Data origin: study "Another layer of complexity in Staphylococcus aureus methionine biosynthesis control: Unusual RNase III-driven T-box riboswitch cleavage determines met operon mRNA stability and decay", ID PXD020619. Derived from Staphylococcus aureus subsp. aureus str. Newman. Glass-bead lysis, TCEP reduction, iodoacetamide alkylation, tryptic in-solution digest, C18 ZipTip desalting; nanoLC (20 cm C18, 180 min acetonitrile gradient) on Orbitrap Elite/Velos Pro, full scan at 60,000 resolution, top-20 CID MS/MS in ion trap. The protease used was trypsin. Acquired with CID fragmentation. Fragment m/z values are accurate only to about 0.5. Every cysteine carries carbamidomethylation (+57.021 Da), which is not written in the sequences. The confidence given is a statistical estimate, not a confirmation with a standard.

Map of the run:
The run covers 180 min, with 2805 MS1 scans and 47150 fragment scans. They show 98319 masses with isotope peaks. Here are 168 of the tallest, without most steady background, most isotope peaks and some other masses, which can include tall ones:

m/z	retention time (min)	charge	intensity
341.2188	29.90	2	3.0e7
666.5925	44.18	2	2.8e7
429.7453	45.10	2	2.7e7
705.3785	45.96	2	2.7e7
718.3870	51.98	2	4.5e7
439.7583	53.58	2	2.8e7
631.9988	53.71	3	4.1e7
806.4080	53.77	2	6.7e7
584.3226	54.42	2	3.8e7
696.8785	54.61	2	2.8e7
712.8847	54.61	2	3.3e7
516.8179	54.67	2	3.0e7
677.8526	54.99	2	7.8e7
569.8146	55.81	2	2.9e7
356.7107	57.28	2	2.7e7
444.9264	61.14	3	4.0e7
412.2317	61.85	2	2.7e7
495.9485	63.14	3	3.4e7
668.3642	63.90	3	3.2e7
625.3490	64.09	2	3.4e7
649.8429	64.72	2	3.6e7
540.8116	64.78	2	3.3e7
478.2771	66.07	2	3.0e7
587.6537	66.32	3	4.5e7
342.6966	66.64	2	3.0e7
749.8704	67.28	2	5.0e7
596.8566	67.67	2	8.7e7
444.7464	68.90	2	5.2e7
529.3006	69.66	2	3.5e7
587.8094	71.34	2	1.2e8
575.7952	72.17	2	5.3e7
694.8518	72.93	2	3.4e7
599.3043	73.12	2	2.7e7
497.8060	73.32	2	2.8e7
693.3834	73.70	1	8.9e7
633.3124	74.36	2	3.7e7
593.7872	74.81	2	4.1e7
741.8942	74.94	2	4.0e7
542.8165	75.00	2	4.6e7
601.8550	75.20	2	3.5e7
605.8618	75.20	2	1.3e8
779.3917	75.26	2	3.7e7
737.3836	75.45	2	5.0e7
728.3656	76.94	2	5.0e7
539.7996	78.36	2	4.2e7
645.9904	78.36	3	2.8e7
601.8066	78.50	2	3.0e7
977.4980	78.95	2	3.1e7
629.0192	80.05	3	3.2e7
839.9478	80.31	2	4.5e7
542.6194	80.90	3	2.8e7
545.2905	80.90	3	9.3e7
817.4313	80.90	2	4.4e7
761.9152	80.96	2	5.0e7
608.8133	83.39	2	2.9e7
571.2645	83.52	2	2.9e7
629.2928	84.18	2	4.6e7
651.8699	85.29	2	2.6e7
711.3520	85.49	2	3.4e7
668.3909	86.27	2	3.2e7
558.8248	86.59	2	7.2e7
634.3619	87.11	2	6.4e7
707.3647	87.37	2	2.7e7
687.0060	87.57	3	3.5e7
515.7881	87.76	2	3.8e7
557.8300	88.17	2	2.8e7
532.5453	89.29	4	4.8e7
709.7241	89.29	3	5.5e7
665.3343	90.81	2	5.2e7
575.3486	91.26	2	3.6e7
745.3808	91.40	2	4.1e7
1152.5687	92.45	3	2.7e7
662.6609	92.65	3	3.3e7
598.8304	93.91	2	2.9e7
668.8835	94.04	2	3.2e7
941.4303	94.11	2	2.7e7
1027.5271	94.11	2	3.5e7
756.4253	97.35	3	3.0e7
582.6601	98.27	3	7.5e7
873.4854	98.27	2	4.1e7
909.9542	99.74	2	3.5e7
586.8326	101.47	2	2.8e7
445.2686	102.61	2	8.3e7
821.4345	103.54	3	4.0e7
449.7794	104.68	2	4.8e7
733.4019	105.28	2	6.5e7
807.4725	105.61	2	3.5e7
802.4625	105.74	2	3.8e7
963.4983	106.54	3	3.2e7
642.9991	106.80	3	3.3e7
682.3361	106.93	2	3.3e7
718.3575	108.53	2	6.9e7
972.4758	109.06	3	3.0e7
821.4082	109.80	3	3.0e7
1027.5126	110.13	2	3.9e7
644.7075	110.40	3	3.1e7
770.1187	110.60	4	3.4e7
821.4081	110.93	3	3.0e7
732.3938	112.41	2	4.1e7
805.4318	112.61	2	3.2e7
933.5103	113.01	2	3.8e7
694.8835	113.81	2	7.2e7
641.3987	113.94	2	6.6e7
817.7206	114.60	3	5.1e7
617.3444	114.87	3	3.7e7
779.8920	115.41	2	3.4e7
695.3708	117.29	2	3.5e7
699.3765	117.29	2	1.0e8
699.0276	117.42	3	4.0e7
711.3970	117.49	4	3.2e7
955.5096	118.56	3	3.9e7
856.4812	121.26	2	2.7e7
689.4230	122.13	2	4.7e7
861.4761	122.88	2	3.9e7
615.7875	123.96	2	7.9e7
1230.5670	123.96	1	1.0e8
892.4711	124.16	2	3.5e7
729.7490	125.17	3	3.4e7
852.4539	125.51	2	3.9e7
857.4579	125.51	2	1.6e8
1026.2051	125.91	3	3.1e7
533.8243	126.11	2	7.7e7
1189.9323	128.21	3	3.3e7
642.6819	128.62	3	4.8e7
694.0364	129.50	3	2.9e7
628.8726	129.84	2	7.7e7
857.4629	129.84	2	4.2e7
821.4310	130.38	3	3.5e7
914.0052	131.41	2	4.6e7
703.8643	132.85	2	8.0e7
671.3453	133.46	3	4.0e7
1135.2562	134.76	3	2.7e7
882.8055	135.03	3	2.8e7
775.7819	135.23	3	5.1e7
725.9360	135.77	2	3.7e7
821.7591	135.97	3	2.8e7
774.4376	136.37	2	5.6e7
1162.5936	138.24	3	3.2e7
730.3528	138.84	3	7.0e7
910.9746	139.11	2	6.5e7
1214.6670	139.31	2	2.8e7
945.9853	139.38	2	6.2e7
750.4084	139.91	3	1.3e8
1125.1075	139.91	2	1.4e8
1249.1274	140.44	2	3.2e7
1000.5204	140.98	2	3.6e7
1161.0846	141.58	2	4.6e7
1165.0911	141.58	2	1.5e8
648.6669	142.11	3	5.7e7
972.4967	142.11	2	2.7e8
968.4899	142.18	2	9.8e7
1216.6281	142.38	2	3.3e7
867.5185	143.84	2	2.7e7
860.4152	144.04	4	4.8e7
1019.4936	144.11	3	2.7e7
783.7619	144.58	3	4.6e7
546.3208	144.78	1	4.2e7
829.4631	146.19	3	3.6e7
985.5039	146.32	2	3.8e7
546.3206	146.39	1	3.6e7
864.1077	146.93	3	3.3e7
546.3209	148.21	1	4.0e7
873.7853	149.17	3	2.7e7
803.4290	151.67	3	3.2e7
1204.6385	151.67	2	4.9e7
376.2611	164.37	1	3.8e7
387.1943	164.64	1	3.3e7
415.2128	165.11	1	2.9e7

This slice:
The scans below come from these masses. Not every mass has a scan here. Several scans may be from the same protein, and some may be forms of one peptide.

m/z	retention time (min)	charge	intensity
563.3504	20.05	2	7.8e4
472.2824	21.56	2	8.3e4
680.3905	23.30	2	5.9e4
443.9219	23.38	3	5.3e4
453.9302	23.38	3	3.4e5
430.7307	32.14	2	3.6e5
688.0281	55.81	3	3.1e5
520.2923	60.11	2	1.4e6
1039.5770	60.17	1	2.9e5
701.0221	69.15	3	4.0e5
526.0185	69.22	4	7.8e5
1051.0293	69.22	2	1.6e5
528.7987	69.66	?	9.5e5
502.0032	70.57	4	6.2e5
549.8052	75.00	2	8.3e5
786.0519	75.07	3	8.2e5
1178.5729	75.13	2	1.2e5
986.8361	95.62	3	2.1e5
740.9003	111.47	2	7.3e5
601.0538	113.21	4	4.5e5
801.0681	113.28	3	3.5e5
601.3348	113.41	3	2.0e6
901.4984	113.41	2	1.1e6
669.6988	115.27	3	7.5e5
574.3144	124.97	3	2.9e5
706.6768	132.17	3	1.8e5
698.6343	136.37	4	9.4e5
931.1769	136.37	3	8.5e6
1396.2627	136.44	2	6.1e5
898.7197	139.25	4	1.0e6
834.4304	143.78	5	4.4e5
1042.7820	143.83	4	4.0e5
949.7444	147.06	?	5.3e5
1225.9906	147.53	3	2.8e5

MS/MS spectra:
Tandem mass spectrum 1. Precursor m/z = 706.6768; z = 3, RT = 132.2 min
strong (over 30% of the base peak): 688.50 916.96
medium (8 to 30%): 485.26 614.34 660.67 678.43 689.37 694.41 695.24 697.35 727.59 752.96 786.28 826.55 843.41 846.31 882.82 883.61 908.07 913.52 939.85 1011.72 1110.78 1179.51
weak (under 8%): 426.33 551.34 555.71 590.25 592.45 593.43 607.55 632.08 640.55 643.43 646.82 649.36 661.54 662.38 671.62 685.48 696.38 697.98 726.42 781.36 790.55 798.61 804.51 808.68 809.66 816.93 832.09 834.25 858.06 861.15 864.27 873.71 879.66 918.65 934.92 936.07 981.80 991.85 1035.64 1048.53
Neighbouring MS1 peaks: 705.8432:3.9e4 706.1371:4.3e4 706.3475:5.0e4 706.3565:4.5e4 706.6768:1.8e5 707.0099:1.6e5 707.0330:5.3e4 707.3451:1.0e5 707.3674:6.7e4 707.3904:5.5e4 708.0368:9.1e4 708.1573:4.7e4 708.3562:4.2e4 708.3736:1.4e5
Peptide call: DGIFDYSHDELGETIASIK(+8)
Estimated probability: 99%
Close rivals: none found
Interpreted peaks:
426.33 → y4
590.25 → b10++
592.45 → y11++
640.55 → y6
646.82 → b11++
786.28 → y14++
790.55 → b14++
826.55 → y8
843.41 → y15++
882.82 → b16++
908.07 → y16-H2O++
916.96 → y16++
939.85 → y9
1179.51 → b10

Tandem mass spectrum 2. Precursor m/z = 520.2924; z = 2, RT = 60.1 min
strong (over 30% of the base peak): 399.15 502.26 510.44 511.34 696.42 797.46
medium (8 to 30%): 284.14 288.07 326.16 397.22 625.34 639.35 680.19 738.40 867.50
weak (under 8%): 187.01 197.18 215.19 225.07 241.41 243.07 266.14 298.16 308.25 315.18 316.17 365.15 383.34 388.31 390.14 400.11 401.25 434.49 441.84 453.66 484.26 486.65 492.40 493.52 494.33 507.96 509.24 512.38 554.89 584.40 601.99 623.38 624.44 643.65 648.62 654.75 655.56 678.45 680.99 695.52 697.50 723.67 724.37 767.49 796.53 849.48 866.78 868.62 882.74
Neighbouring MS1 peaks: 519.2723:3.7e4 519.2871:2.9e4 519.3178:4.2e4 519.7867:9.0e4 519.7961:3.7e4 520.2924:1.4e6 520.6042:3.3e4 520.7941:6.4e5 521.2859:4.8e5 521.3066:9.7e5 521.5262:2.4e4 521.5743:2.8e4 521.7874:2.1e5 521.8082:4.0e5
Peptide call: EITGELIEK(+8)
Estimated probability: 99%
Close rivals: none found
Interpreted peaks:
215.19 → a2
225.07 → b2-H2O
243.07 → b2
266.14 → y2-H2O
284.14 → y2
316.17 → a3
326.16 → b3-H2O
397.22 → y3
399.15 → y7++
502.26 → a5
510.44 → y4
625.34 → b6-H2O
639.35 → y5
678.45 → y6-H2O
696.42 → y6
697.50 → y6 isotope
738.40 → b7-H2O
797.46 → y7
867.50 → b8-H2O
868.62 → b8-H2O isotope

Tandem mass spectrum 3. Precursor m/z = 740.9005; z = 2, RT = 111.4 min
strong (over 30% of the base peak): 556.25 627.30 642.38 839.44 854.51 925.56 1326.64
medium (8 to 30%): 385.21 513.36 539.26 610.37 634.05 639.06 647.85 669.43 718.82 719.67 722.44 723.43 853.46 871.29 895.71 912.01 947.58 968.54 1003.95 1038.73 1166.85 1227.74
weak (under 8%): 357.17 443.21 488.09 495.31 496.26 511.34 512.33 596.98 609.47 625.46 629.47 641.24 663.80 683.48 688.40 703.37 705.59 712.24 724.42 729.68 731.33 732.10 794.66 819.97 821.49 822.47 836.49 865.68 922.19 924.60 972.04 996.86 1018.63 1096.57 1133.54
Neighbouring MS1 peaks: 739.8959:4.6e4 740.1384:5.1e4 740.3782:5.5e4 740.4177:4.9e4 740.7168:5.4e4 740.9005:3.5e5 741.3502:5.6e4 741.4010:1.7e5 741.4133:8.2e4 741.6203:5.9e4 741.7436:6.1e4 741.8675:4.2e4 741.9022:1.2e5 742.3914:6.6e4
Peptide call: DAQQLAIVEQMVK(+8)
Estimated probability: 99%
Close rivals: none found
Interpreted peaks:
385.21 → y3
443.21 → b4
495.31 → y4-H2O
496.26 → y4-NH3
513.36 → y4
539.26 → b5-NH3
556.25 → b5
609.47 → b6-H2O
610.37 → b6-NH3
625.46 → y5-NH3
627.30 → b6
639.06 → y11-H2O++
642.38 → y5
647.85 → y11++
683.48 → y12++
722.44 → b7-H2O
732.10 → p-H2O++
821.49 → b8-H2O
836.49 → y7-H2O
839.44 → b8
854.51 → y7
925.56 → y8
968.54 → b9
1038.73 → y9
1096.57 → b10
1166.85 → y10
1227.74 → b11
1326.64 → b12

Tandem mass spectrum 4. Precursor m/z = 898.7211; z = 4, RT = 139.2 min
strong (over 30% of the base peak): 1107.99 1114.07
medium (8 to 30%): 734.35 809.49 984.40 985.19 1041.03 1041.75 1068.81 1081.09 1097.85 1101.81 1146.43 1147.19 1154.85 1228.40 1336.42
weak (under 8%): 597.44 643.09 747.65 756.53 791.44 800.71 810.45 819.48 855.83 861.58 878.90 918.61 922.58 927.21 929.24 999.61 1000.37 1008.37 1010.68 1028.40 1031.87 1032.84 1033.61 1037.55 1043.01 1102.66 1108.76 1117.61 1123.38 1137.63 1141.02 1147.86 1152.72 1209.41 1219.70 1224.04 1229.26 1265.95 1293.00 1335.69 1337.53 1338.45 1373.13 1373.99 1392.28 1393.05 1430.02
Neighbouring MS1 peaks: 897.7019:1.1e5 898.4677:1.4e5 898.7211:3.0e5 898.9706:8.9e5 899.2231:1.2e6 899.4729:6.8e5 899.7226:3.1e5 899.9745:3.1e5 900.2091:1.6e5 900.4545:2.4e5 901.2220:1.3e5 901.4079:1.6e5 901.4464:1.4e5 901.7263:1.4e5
Peptide call: HSQIETIISQFNLIDNR(+10)PESLLDAIHNNDVK(+8)
Estimated probability: 99%
Close rivals: none found
Interpreted peaks:
597.44 → y5
734.35 → y6
791.44 → b7-H2O
809.49 → b7
810.45 → b7 isotope
922.58 → b8
984.40 → y17++
1010.68 → b17++
1033.61 → y9
1041.03 → y18++
1097.85 → y19++
1107.99 → b29-H2O+++ or b29-NH3+++
1137.63 → b10
1154.85 → y20++
1228.40 → y21++
1335.69 → y23++
1392.28 → y24++
1430.02 → b25++

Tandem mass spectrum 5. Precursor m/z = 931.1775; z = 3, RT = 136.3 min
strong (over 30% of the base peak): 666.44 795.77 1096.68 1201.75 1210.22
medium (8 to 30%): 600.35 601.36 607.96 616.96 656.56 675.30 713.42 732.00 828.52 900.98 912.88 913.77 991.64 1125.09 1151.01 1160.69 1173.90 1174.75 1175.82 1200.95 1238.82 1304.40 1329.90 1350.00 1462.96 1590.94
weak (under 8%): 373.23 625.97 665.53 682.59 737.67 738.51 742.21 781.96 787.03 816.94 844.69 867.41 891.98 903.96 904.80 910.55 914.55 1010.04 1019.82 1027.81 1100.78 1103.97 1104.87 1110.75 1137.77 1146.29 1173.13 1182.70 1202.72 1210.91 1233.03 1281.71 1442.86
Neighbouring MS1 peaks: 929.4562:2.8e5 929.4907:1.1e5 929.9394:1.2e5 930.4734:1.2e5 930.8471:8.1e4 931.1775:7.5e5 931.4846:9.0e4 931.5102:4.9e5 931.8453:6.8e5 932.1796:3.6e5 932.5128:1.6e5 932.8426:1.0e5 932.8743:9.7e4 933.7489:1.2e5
Peptide call: LVEMVR(+10)PQLSSVIQPLYDIGAVGMR(+10)
Estimated probability: 99%
Close rivals: none found
Interpreted peaks:
373.23 → y3
600.35 → y6
625.97 → b11++
656.56 → y12-H2O++
665.53 → y12++
666.44 → b12-H2O++
675.30 → b12++
713.42 → y7
732.00 → b13++
738.51 → b6
787.03 → b14-H2O++
795.77 → b14++
828.52 → y8
844.69 → b15++
900.98 → b16++
991.64 → y9
1027.81 → y19++
1096.68 → b19++
1110.75 → y20++
1125.09 → b20++
1201.75 → y11
1202.72 → y11 isotope
1210.22 → b22++
1238.82 → b23++
1304.40 → b24++
1329.90 → y12
1350.00 → b12
1442.86 → y13
1462.96 → b13
1590.94 → b14

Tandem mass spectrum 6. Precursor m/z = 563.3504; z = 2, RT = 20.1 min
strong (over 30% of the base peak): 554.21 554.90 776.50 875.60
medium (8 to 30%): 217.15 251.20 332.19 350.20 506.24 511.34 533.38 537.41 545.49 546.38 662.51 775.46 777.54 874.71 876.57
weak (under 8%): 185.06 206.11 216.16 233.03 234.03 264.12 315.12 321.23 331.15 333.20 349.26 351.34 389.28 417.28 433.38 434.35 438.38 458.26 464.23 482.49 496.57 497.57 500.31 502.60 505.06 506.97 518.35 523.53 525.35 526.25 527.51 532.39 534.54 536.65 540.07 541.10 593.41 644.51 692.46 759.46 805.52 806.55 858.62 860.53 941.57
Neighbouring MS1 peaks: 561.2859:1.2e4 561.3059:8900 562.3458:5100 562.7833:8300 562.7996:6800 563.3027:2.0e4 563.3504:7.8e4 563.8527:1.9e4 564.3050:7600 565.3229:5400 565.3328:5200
Peptide call: NK(+8)VNEVIK(+8)R(+10)
Estimated probability: 99%
Close rivals: none found
Interpreted peaks:
185.06 → y1
251.20 → b2
321.23 → y2
332.19 → b3-H2O
350.20 → b3
351.34 → b3 isotope
434.35 → y3
438.38 → y7++
464.23 → b4
506.24 → y8++
533.38 → y4
534.54 → y4 isotope
554.21 → p-H2O++
593.41 → b5
662.51 → y5
692.46 → b6
759.46 → y6-NH3
776.50 → y6
777.54 → y6 isotope
805.52 → b7
806.55 → b7 isotope
858.62 → y7-NH3
875.60 → y7
876.57 → y7 isotope
941.57 → b8

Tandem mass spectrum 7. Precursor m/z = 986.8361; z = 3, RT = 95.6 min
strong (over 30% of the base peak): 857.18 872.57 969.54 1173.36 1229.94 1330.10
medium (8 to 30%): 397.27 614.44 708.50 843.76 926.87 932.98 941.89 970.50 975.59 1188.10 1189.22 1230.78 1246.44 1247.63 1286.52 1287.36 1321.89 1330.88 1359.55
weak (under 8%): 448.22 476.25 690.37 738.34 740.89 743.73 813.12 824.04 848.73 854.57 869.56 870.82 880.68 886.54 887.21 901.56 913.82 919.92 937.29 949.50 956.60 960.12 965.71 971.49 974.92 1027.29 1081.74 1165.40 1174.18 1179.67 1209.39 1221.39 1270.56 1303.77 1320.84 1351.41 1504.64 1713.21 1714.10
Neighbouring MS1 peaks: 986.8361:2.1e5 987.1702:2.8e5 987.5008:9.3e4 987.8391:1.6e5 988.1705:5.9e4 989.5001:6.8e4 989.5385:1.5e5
Peptide call: YHSIISNSDNDPEK(+8)EK(+8)EIFNNLLSK(+8)
Estimated probability: 99%
Close rivals: none found
Interpreted peaks:
614.44 → b5
843.76 → y7
857.18 → y14++
869.56 → b15++
956.60 → y8
1173.36 → y20++
1229.94 → y21++
1246.44 → b21++ or b11
1286.52 → y22++
1320.84 → y23-H2O++
1330.10 → y23++
1359.55 → b23++
1713.21 → y14
1714.10 → y14 isotope

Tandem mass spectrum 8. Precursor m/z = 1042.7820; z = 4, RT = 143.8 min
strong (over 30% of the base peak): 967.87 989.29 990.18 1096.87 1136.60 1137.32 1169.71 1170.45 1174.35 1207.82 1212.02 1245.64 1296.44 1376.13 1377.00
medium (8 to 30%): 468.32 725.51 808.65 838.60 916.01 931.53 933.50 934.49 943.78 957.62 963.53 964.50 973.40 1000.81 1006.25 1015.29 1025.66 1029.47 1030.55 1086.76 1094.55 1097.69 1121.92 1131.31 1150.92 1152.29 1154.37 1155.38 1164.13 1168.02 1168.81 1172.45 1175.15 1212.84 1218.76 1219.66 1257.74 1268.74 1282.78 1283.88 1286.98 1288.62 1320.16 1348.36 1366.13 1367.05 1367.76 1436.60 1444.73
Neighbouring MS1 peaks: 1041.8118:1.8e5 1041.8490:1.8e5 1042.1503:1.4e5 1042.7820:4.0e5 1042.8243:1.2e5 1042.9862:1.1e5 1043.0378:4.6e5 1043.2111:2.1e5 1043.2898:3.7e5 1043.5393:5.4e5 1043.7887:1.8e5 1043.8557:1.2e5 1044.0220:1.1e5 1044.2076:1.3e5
Peptide call: LGIDHIDLYQLHGGTIDDPLDETISAFDELK(+8)QEGIIR(+10)
Estimated probability: 85%
Close rivals: none found
Interpreted peaks:
468.32 → y4
725.51 → y6
931.53 → b17++
989.29 → b18++
1094.55 → b20++
1096.87 → y19++
1154.37 → y20++
1174.35 → y31+++
1212.02 → y21++ or y32+++
1218.76 → y10
1219.66 → y10 isotope
1257.74 → b23-H2O++ or y33+++
1376.13 → y25++
1436.60 → y12

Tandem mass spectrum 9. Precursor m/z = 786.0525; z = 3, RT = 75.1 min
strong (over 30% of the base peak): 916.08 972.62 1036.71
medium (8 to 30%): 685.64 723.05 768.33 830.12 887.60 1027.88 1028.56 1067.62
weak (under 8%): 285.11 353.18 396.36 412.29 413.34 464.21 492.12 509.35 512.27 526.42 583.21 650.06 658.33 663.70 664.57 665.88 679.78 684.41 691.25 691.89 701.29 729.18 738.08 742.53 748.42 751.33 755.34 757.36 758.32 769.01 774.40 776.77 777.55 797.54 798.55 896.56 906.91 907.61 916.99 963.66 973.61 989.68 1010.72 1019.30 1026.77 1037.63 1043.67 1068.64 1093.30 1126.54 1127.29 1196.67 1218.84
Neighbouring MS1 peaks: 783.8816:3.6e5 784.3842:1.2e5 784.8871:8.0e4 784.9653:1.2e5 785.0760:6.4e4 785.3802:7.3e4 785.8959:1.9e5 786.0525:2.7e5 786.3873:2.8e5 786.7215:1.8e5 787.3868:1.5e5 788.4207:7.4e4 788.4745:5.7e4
Peptide call: NGLQLGDTLNCSGAESYK(+8)EGVK(+8)
Estimated probability: 90%
Close rivals: none found
Interpreted peaks:
285.11 → b3
413.34 → b4
509.35 → b5-NH3
526.42 → b5
583.21 → b6
723.05 → y13++
830.12 → y15++
887.60 → y16++
916.08 → y17++
972.62 → y18++
1027.88 → y19-H2O++ or y19-NH3++
1036.71 → y19++

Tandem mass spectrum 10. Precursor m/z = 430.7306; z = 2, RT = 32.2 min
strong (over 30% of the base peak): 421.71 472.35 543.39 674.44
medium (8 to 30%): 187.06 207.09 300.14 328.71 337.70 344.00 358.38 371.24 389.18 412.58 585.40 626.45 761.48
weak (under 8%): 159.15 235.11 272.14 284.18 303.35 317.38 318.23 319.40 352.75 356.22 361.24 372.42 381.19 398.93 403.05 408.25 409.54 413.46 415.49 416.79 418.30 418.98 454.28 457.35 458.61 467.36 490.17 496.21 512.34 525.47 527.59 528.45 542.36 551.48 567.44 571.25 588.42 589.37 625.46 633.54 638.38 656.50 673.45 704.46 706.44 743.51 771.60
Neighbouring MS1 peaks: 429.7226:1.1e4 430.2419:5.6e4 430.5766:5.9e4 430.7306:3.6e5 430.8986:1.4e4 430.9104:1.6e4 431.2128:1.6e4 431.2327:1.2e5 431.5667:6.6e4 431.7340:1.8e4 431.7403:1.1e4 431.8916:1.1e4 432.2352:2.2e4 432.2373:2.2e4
Peptide call: VSMATVSR(+10)
Estimated probability: 99%
Close rivals: none found
Interpreted peaks:
159.15 → a2
187.06 → b2
300.14 → b3-H2O
318.23 → b3
328.71 → y6-H2O++
337.70 → y6++
361.24 → a4
371.24 → y3
372.42 → y3 isotope
389.18 → b4
421.71 → p-H2O++
454.28 → y4-H2O
472.35 → y4
490.17 → b5
543.39 → y5
571.25 → b6-H2O
589.37 → b6
674.44 → y6
743.51 → y7-H2O
761.48 → y7

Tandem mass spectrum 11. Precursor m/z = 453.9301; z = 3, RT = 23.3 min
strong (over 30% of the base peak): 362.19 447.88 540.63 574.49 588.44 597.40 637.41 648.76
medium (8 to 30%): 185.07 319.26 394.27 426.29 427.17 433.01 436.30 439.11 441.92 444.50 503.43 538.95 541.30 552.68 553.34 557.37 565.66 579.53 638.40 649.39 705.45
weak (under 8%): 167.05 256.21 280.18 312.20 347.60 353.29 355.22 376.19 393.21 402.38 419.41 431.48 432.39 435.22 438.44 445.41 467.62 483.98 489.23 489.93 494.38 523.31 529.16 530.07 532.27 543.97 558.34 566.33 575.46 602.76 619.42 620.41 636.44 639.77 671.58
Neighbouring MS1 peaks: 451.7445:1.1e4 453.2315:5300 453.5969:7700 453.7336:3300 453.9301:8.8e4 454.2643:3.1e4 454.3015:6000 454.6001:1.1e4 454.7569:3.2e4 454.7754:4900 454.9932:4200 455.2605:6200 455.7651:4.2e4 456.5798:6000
Peptide call: R(+10)LNYR(+10)PNAVAR(+10)
Estimated probability: 99%
Close rivals: none found
Interpreted peaks:
185.07 → y1
256.21 → y2
280.18 → b2
319.26 → y6++
355.22 → y3
362.19 → b5++
394.27 → b3
426.29 → y4
447.88 → p-H2O+++
483.98 → y8++
503.43 → b8++
540.63 → y9++
557.37 → b4
558.34 → b4 isotope
579.53 → b10-H2O++
588.44 → b10++
597.40 → y10++
637.41 → y6
638.40 → y6 isotope
705.45 → b5-H2O

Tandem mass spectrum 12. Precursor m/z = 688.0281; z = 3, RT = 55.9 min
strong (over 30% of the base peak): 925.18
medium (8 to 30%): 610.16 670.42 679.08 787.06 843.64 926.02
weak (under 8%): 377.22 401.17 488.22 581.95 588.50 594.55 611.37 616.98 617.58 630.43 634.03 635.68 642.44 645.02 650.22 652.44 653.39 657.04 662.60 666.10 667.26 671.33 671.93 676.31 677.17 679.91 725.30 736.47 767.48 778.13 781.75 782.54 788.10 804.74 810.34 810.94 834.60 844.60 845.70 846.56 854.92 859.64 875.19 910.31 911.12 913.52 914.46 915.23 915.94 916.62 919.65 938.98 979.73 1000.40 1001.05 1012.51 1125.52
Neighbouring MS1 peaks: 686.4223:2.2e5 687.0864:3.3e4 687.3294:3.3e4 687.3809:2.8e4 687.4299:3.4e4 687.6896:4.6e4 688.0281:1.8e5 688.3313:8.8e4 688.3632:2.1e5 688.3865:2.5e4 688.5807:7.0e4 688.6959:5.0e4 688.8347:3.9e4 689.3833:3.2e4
Peptide call: NVYLTEQER(+10)QEAVHLSK(+8)
Estimated probability: 99%
Close rivals: none found
Interpreted peaks:
377.22 → b3
671.93 → y11++
787.06 → y13++
843.64 → y14++
925.18 → y15++
1125.52 → b9-H2O

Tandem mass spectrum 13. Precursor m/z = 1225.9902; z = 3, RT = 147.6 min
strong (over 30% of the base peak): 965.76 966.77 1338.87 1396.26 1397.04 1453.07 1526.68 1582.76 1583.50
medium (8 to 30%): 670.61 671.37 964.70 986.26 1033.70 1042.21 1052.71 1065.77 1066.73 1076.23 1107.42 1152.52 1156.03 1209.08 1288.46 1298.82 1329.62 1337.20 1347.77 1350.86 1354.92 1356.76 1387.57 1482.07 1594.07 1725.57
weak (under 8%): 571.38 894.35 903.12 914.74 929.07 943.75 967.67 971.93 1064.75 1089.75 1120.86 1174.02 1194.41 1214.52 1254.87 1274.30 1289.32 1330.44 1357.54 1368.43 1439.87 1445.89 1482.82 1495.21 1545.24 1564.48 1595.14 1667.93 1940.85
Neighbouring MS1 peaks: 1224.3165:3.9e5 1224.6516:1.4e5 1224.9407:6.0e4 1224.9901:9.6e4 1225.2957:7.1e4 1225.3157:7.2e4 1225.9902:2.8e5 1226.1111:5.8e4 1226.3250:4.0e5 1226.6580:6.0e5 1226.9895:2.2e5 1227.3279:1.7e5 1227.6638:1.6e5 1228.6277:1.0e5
Peptide call: QVDGIIFLGGTITEEMK(+8)ELINQSSVPVVVSGTNGK(+8)
Estimated probability: 75%
Close rivals: none found
Interpreted peaks:
571.38 → y6
670.61 → y7
943.75 → b9
965.76 → y10
966.77 → y10 isotope
1042.21 → b19++
1064.75 → y11
1089.75 → b20-H2O++
1156.03 → b21++
1288.46 → y24++
1298.82 → b13-NH3
1338.87 → y25++
1582.76 → y30++
1594.07 → y16
1595.14 → y16 isotope

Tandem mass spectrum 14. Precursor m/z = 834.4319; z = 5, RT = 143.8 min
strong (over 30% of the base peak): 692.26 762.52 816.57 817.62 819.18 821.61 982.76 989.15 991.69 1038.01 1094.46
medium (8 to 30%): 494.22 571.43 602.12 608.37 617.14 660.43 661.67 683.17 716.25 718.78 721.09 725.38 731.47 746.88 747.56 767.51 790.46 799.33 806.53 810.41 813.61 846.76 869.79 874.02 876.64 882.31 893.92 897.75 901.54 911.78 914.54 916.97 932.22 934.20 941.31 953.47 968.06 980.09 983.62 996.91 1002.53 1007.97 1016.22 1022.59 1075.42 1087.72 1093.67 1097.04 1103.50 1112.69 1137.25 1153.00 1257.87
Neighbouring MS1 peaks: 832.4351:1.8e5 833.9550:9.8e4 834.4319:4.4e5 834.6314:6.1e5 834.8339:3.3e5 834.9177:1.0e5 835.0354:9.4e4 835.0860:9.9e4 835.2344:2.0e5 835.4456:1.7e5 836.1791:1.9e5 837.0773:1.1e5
The same neutral mass as scan 8, in a different charge state and at about the same time. The peaks in common include scan 8's b18++, b20++ and y6.
Peptide call: LGIDHIDLYQLHGGTIDDPLDETISAFDELK(+8)QEGIIR(+10)
Estimated probability: 90%
Close rivals: none found
Interpreted peaks:
692.26 → b19+++
725.38 → y6
762.52 → y13++
819.18 → y14++
934.20 → y16++
989.15 → b18++
991.69 → y17++
1022.59 → b9-H2O or b28+++
1038.01 → b19++
1094.46 → b20++
1103.50 → y9 or b30+++

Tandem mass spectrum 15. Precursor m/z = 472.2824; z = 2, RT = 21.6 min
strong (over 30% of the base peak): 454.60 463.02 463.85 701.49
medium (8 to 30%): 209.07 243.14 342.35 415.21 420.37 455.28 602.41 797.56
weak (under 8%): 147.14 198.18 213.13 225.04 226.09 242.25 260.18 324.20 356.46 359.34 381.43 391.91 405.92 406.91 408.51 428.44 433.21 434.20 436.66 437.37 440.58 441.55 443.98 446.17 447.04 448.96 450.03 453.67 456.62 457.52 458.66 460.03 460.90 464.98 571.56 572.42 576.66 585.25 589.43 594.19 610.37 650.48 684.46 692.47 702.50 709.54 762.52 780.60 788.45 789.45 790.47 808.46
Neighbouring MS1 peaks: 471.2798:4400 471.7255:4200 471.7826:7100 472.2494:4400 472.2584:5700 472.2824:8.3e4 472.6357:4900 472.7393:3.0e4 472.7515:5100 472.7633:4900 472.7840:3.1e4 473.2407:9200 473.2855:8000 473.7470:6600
Peptide call: NKVNEVIK
Estimated probability: 99%
Close rivals: none found
Interpreted peaks:
147.14 → y1
226.09 → b2-NH3
242.25 → y2-H2O
243.14 → b2
260.18 → y2
324.20 → b3-H2O
342.35 → b3 or y3-NH3
359.34 → y3
415.21 → y7++
463.02 → p-H2O++
602.41 → y5
701.49 → y6
702.50 → y6 isotope
797.56 → b7

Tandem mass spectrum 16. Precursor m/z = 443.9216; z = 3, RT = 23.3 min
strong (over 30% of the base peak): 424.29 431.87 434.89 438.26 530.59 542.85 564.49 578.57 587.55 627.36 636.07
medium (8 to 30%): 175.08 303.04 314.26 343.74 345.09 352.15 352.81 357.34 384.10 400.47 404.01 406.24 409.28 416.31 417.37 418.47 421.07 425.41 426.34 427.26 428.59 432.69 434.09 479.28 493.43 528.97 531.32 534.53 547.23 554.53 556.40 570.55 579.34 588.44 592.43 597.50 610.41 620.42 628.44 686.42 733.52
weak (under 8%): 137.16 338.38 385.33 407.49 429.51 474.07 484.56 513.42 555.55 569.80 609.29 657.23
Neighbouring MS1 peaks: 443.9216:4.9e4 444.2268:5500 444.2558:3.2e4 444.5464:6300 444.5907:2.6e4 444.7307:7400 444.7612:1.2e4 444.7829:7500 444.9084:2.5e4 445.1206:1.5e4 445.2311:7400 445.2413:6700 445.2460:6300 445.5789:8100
Peptide call: RLNYRPNAVAR
Estimated probability: 99%
Close rivals: none found
Interpreted peaks:
175.08 → y1
314.26 → y6++
345.09 → y3
352.15 → b5++
384.10 → b3
416.31 → y4
438.26 → p-H2O+++
474.07 → y8++
493.43 → b8++
530.59 → y9++ or y5
542.85 → b9++
547.23 → b4
578.57 → b10++
587.55 → y10++
627.36 → y6
628.44 → y6 isotope

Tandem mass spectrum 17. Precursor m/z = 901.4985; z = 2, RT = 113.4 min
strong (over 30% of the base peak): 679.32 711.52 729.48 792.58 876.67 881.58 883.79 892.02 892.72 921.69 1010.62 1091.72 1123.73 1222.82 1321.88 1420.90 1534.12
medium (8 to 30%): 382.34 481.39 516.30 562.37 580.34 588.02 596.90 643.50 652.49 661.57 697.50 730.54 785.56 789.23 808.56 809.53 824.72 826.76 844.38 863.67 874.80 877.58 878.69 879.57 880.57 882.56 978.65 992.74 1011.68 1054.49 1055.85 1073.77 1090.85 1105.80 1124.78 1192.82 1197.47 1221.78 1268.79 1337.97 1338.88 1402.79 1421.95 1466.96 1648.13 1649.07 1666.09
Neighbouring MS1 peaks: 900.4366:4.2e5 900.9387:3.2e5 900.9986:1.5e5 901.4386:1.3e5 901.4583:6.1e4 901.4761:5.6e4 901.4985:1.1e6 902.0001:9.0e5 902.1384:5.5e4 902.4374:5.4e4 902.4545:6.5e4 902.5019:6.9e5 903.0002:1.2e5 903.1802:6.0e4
Peptide call: K(+8)AQEDVLEGLTEVLNK(+8)
Estimated probability: 99%
Close rivals: none found
Interpreted peaks:
382.34 → y3
481.39 → y4
562.37 → b5-H2O
580.34 → b5
661.57 → b6-H2O or b12++
679.32 → b6
711.52 → y6
792.58 → b7
824.72 → y7
863.67 → y8-H2O
881.58 → y8
882.56 → y8 isotope
892.02 → p-H2O++
921.69 → b8
978.65 → b9
992.74 → y9-H2O
1010.62 → y9
1011.68 → y9 isotope
1073.77 → b10-H2O
1091.72 → b10
1105.80 → y10-H2O
1123.73 → y10
1124.78 → y10 isotope
1192.82 → b11
1222.82 → y11
1321.88 → b12
1337.97 → y12
1338.88 → y12 isotope
1402.79 → b13-H2O
1420.90 → b13
1421.95 → b13 isotope
1466.96 → y13
1534.12 → b14
1648.13 → b15
1649.07 → b15 isotope
1666.09 → y15

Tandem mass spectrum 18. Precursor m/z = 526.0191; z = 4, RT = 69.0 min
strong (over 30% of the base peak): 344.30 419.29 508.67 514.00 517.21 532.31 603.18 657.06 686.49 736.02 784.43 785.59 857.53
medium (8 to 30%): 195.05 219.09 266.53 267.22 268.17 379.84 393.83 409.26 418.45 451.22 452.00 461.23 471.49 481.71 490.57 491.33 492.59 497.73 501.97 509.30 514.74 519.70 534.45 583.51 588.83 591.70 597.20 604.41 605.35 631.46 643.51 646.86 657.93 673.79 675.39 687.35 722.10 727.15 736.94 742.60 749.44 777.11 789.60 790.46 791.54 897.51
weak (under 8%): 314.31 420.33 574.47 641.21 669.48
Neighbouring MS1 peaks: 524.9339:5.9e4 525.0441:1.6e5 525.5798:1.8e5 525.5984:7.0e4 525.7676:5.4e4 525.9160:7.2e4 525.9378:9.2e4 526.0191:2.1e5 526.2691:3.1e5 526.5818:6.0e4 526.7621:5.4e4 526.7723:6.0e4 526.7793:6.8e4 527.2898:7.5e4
Peptide call: YMNDEK(+8)IEEPNVVLPHR(+10)
Estimated probability: 99%
Close rivals: none found
Interpreted peaks:
409.26 → b3
419.29 → y3
420.33 → y3 isotope
471.49 → y8++
532.31 → y4
603.18 → y15+++
631.46 → y5
657.06 → y11++
686.49 → b11++
736.02 → b12++

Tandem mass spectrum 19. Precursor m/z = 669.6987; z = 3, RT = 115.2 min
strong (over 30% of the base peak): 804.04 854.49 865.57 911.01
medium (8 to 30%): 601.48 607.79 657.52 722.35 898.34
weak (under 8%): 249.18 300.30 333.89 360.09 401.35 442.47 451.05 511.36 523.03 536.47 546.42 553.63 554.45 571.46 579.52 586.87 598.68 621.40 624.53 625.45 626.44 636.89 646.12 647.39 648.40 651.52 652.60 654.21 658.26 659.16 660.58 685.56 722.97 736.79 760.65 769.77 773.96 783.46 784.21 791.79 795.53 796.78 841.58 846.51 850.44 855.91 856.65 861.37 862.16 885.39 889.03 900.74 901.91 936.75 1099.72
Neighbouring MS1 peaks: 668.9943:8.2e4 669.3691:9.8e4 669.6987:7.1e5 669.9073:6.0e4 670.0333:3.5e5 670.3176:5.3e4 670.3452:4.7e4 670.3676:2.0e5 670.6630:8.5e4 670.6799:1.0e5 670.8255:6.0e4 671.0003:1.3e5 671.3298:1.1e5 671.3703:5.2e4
Peptide call: VIIDR(+10)VTEYLESHISGR(+10)
Estimated probability: 75%
Close rivals: none found
Interpreted peaks:
536.47 → y9++
651.52 → y11++
795.53 → y7
841.58 → y14++
898.34 → y15++
1099.72 → b9

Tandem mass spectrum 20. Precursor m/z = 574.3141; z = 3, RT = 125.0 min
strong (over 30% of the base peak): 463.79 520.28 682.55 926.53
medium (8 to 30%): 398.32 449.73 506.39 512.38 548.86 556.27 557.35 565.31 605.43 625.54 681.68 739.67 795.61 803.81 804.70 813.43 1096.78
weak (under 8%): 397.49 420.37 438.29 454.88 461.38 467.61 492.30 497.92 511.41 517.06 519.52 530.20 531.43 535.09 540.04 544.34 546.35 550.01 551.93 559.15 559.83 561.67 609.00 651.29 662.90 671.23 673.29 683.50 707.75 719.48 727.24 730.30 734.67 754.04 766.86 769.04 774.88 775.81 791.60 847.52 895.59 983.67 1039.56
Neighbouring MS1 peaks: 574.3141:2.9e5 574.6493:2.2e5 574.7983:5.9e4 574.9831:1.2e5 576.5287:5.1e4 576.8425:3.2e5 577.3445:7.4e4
Peptide call: DFNHAVEIIGIDIVR(+10)
Estimated probability: 99%
Close rivals: none found
Interpreted peaks:
397.49 → y3
398.32 → y7++ or b7-H2O++
463.79 → b8++
512.38 → y4
519.52 → y9++
520.28 → b9++
548.86 → b10++
605.43 → b11++
625.54 → y5
662.90 → b12++
682.55 → y6
683.50 → y6 isotope
719.48 → b13++
769.04 → b14++
795.61 → y7
803.81 → y14++
813.43 → b7
926.53 → b8
1039.56 → b9
1096.78 → b10

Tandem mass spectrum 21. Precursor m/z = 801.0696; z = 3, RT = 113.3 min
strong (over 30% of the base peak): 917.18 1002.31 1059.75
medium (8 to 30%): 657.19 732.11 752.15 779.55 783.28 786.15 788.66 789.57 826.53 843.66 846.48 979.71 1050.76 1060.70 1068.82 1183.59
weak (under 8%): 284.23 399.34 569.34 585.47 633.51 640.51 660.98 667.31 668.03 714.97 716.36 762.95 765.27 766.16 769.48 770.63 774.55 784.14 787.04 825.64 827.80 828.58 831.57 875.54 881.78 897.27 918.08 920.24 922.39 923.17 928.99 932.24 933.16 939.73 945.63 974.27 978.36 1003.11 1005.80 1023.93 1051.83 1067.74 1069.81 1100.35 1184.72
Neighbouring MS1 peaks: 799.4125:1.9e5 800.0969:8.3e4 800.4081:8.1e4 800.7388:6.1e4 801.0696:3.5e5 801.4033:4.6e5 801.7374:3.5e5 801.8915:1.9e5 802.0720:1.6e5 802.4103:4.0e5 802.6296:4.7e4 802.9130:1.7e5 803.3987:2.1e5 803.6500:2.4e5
Relative to scan 1, the neutral mass is about 283.18 Da heavier. Shared peaks include scan 1's y6, y8, y9, y14++, y15++ and y16++. Moved by the same mass, divided by the ion's charge: that scan's b10++ to 732.11 (b12++ here), b11++ to 788.66 (b13++ here), b14++ to 932.24 (b16++ here).
Peptide call: FK(+8)DGIFDYSHDELGETIASIK(+8)
Estimated probability: 99%
Close rivals: none found
Interpreted peaks:
284.23 → b2
399.34 → b3
569.34 → b5
640.51 → y6
660.98 → y12++
716.36 → b6
732.11 → b12++
752.15 → y20+++
769.48 → y7
779.55 → b13-H2O++
786.15 → y14++
788.66 → b13++
826.53 → y8
831.57 → b7
843.66 → y15++
917.18 → y16++
932.24 → b16++
939.73 → y9
979.71 → b17-H2O++
1002.31 → y18++
1050.76 → y19-H2O++ or y10-H2O
1059.75 → y19++
1067.74 → b19++
1068.82 → y10
1069.81 → y10 isotope
1183.59 → y11
1184.72 → y11 isotope

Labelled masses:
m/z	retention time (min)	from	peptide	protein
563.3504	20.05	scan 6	NK(+8)VNEVIK(+8)R(+10)	ccpA
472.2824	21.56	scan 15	NKVNEVIK	ccpA
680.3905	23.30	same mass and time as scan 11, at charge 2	R(+10)LNYR(+10)PNAVAR(+10)	ccpA
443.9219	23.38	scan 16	RLNYRPNAVAR	ccpA
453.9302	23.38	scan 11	R(+10)LNYR(+10)PNAVAR(+10)	ccpA
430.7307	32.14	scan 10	VSMATVSR(+10)	ccpA
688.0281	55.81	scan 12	NVYLTEQER(+10)QEAVHLSK(+8)	panC
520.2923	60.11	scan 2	EITGELIEK(+8)	ccpA
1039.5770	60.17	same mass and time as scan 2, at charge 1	EITGELIEK(+8)	ccpA
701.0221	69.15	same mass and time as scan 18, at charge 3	YMNDEK(+8)IEEPNVVLPHR(+10)	ccpA
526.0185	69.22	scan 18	YMNDEK(+8)IEEPNVVLPHR(+10)	ccpA
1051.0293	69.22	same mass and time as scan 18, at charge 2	YMNDEK(+8)IEEPNVVLPHR(+10)	ccpA
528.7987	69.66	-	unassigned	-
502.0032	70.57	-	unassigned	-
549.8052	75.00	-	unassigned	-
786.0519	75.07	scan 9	NGLQLGDTLNCSGAESYK(+8)EGVK(+8)	ccpA
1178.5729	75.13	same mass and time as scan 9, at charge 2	NGLQLGDTLNCSGAESYK(+8)EGVK(+8)	ccpA
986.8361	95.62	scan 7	YHSIISNSDNDPEK(+8)EK(+8)EIFNNLLSK(+8)	ccpA
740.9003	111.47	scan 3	DAQQLAIVEQMVK(+8)	panC
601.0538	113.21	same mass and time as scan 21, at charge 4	FK(+8)DGIFDYSHDELGETIASIK(+8)	Aldo/keto reductase family protein (A0A0H3K8Q3)
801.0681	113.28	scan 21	FK(+8)DGIFDYSHDELGETIASIK(+8)	Aldo/keto reductase family protein (A0A0H3K8Q3)
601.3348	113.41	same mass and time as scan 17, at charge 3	K(+8)AQEDVLEGLTEVLNK(+8)	ccpA
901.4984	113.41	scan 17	K(+8)AQEDVLEGLTEVLNK(+8)	ccpA
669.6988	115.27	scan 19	VIIDR(+10)VTEYLESHISGR(+10) (uncertain)	panC, if the peptide is right
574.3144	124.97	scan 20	DFNHAVEIIGIDIVR(+10)	panC
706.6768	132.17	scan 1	DGIFDYSHDELGETIASIK(+8)	Aldo/keto reductase family protein (A0A0H3K8Q3)
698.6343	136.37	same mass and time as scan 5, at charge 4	LVEMVR(+10)PQLSSVIQPLYDIGAVGMR(+10)	ccpA
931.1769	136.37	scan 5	LVEMVR(+10)PQLSSVIQPLYDIGAVGMR(+10)	ccpA
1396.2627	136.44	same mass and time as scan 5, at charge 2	LVEMVR(+10)PQLSSVIQPLYDIGAVGMR(+10)	ccpA
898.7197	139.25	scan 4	HSQIETIISQFNLIDNR(+10)PESLLDAIHNNDVK(+8)	Aldo/keto reductase family protein (A0A0H3K8Q3)
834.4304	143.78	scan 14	LGIDHIDLYQLHGGTIDDPLDETISAFDELK(+8)QEGIIR(+10)	Aldo/keto reductase family protein (A0A0H3K8Q3)
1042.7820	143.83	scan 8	LGIDHIDLYQLHGGTIDDPLDETISAFDELK(+8)QEGIIR(+10)	Aldo/keto reductase family protein (A0A0H3K8Q3)
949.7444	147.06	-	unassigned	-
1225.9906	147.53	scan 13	QVDGIIFLGGTITEEMK(+8)ELINQSSVPVVVSGTNGK(+8) (uncertain)	ccpA, if the peptide is right

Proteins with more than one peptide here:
- Scans 1, 4, 8, 14 and 21: 4 peptides of Aldo/keto reductase family protein (NWMN_1408, A0A0H3K8Q3). These scans cover residues 108-144, 162-192 and 216-236 of its 302 residues.
- Scans 2, 5, 6, 7, 9, 10, 11, 15, 16, 17 and 18: 10 peptides of Catabolite control protein A (ccpA, P67655). These scans cover residues 14-21, 35-53, 91-115, 167-175, 190-227, 276-300 and 305-321 of its 329 residues. Scan 13 may belong here too.
- Scans 3, 12 and 20: 3 peptides of Pantothenate synthetase (panC, A6QK85). These scans cover residues 151-178 and 189-205 of its 283 residues. Scan 19 may belong here too.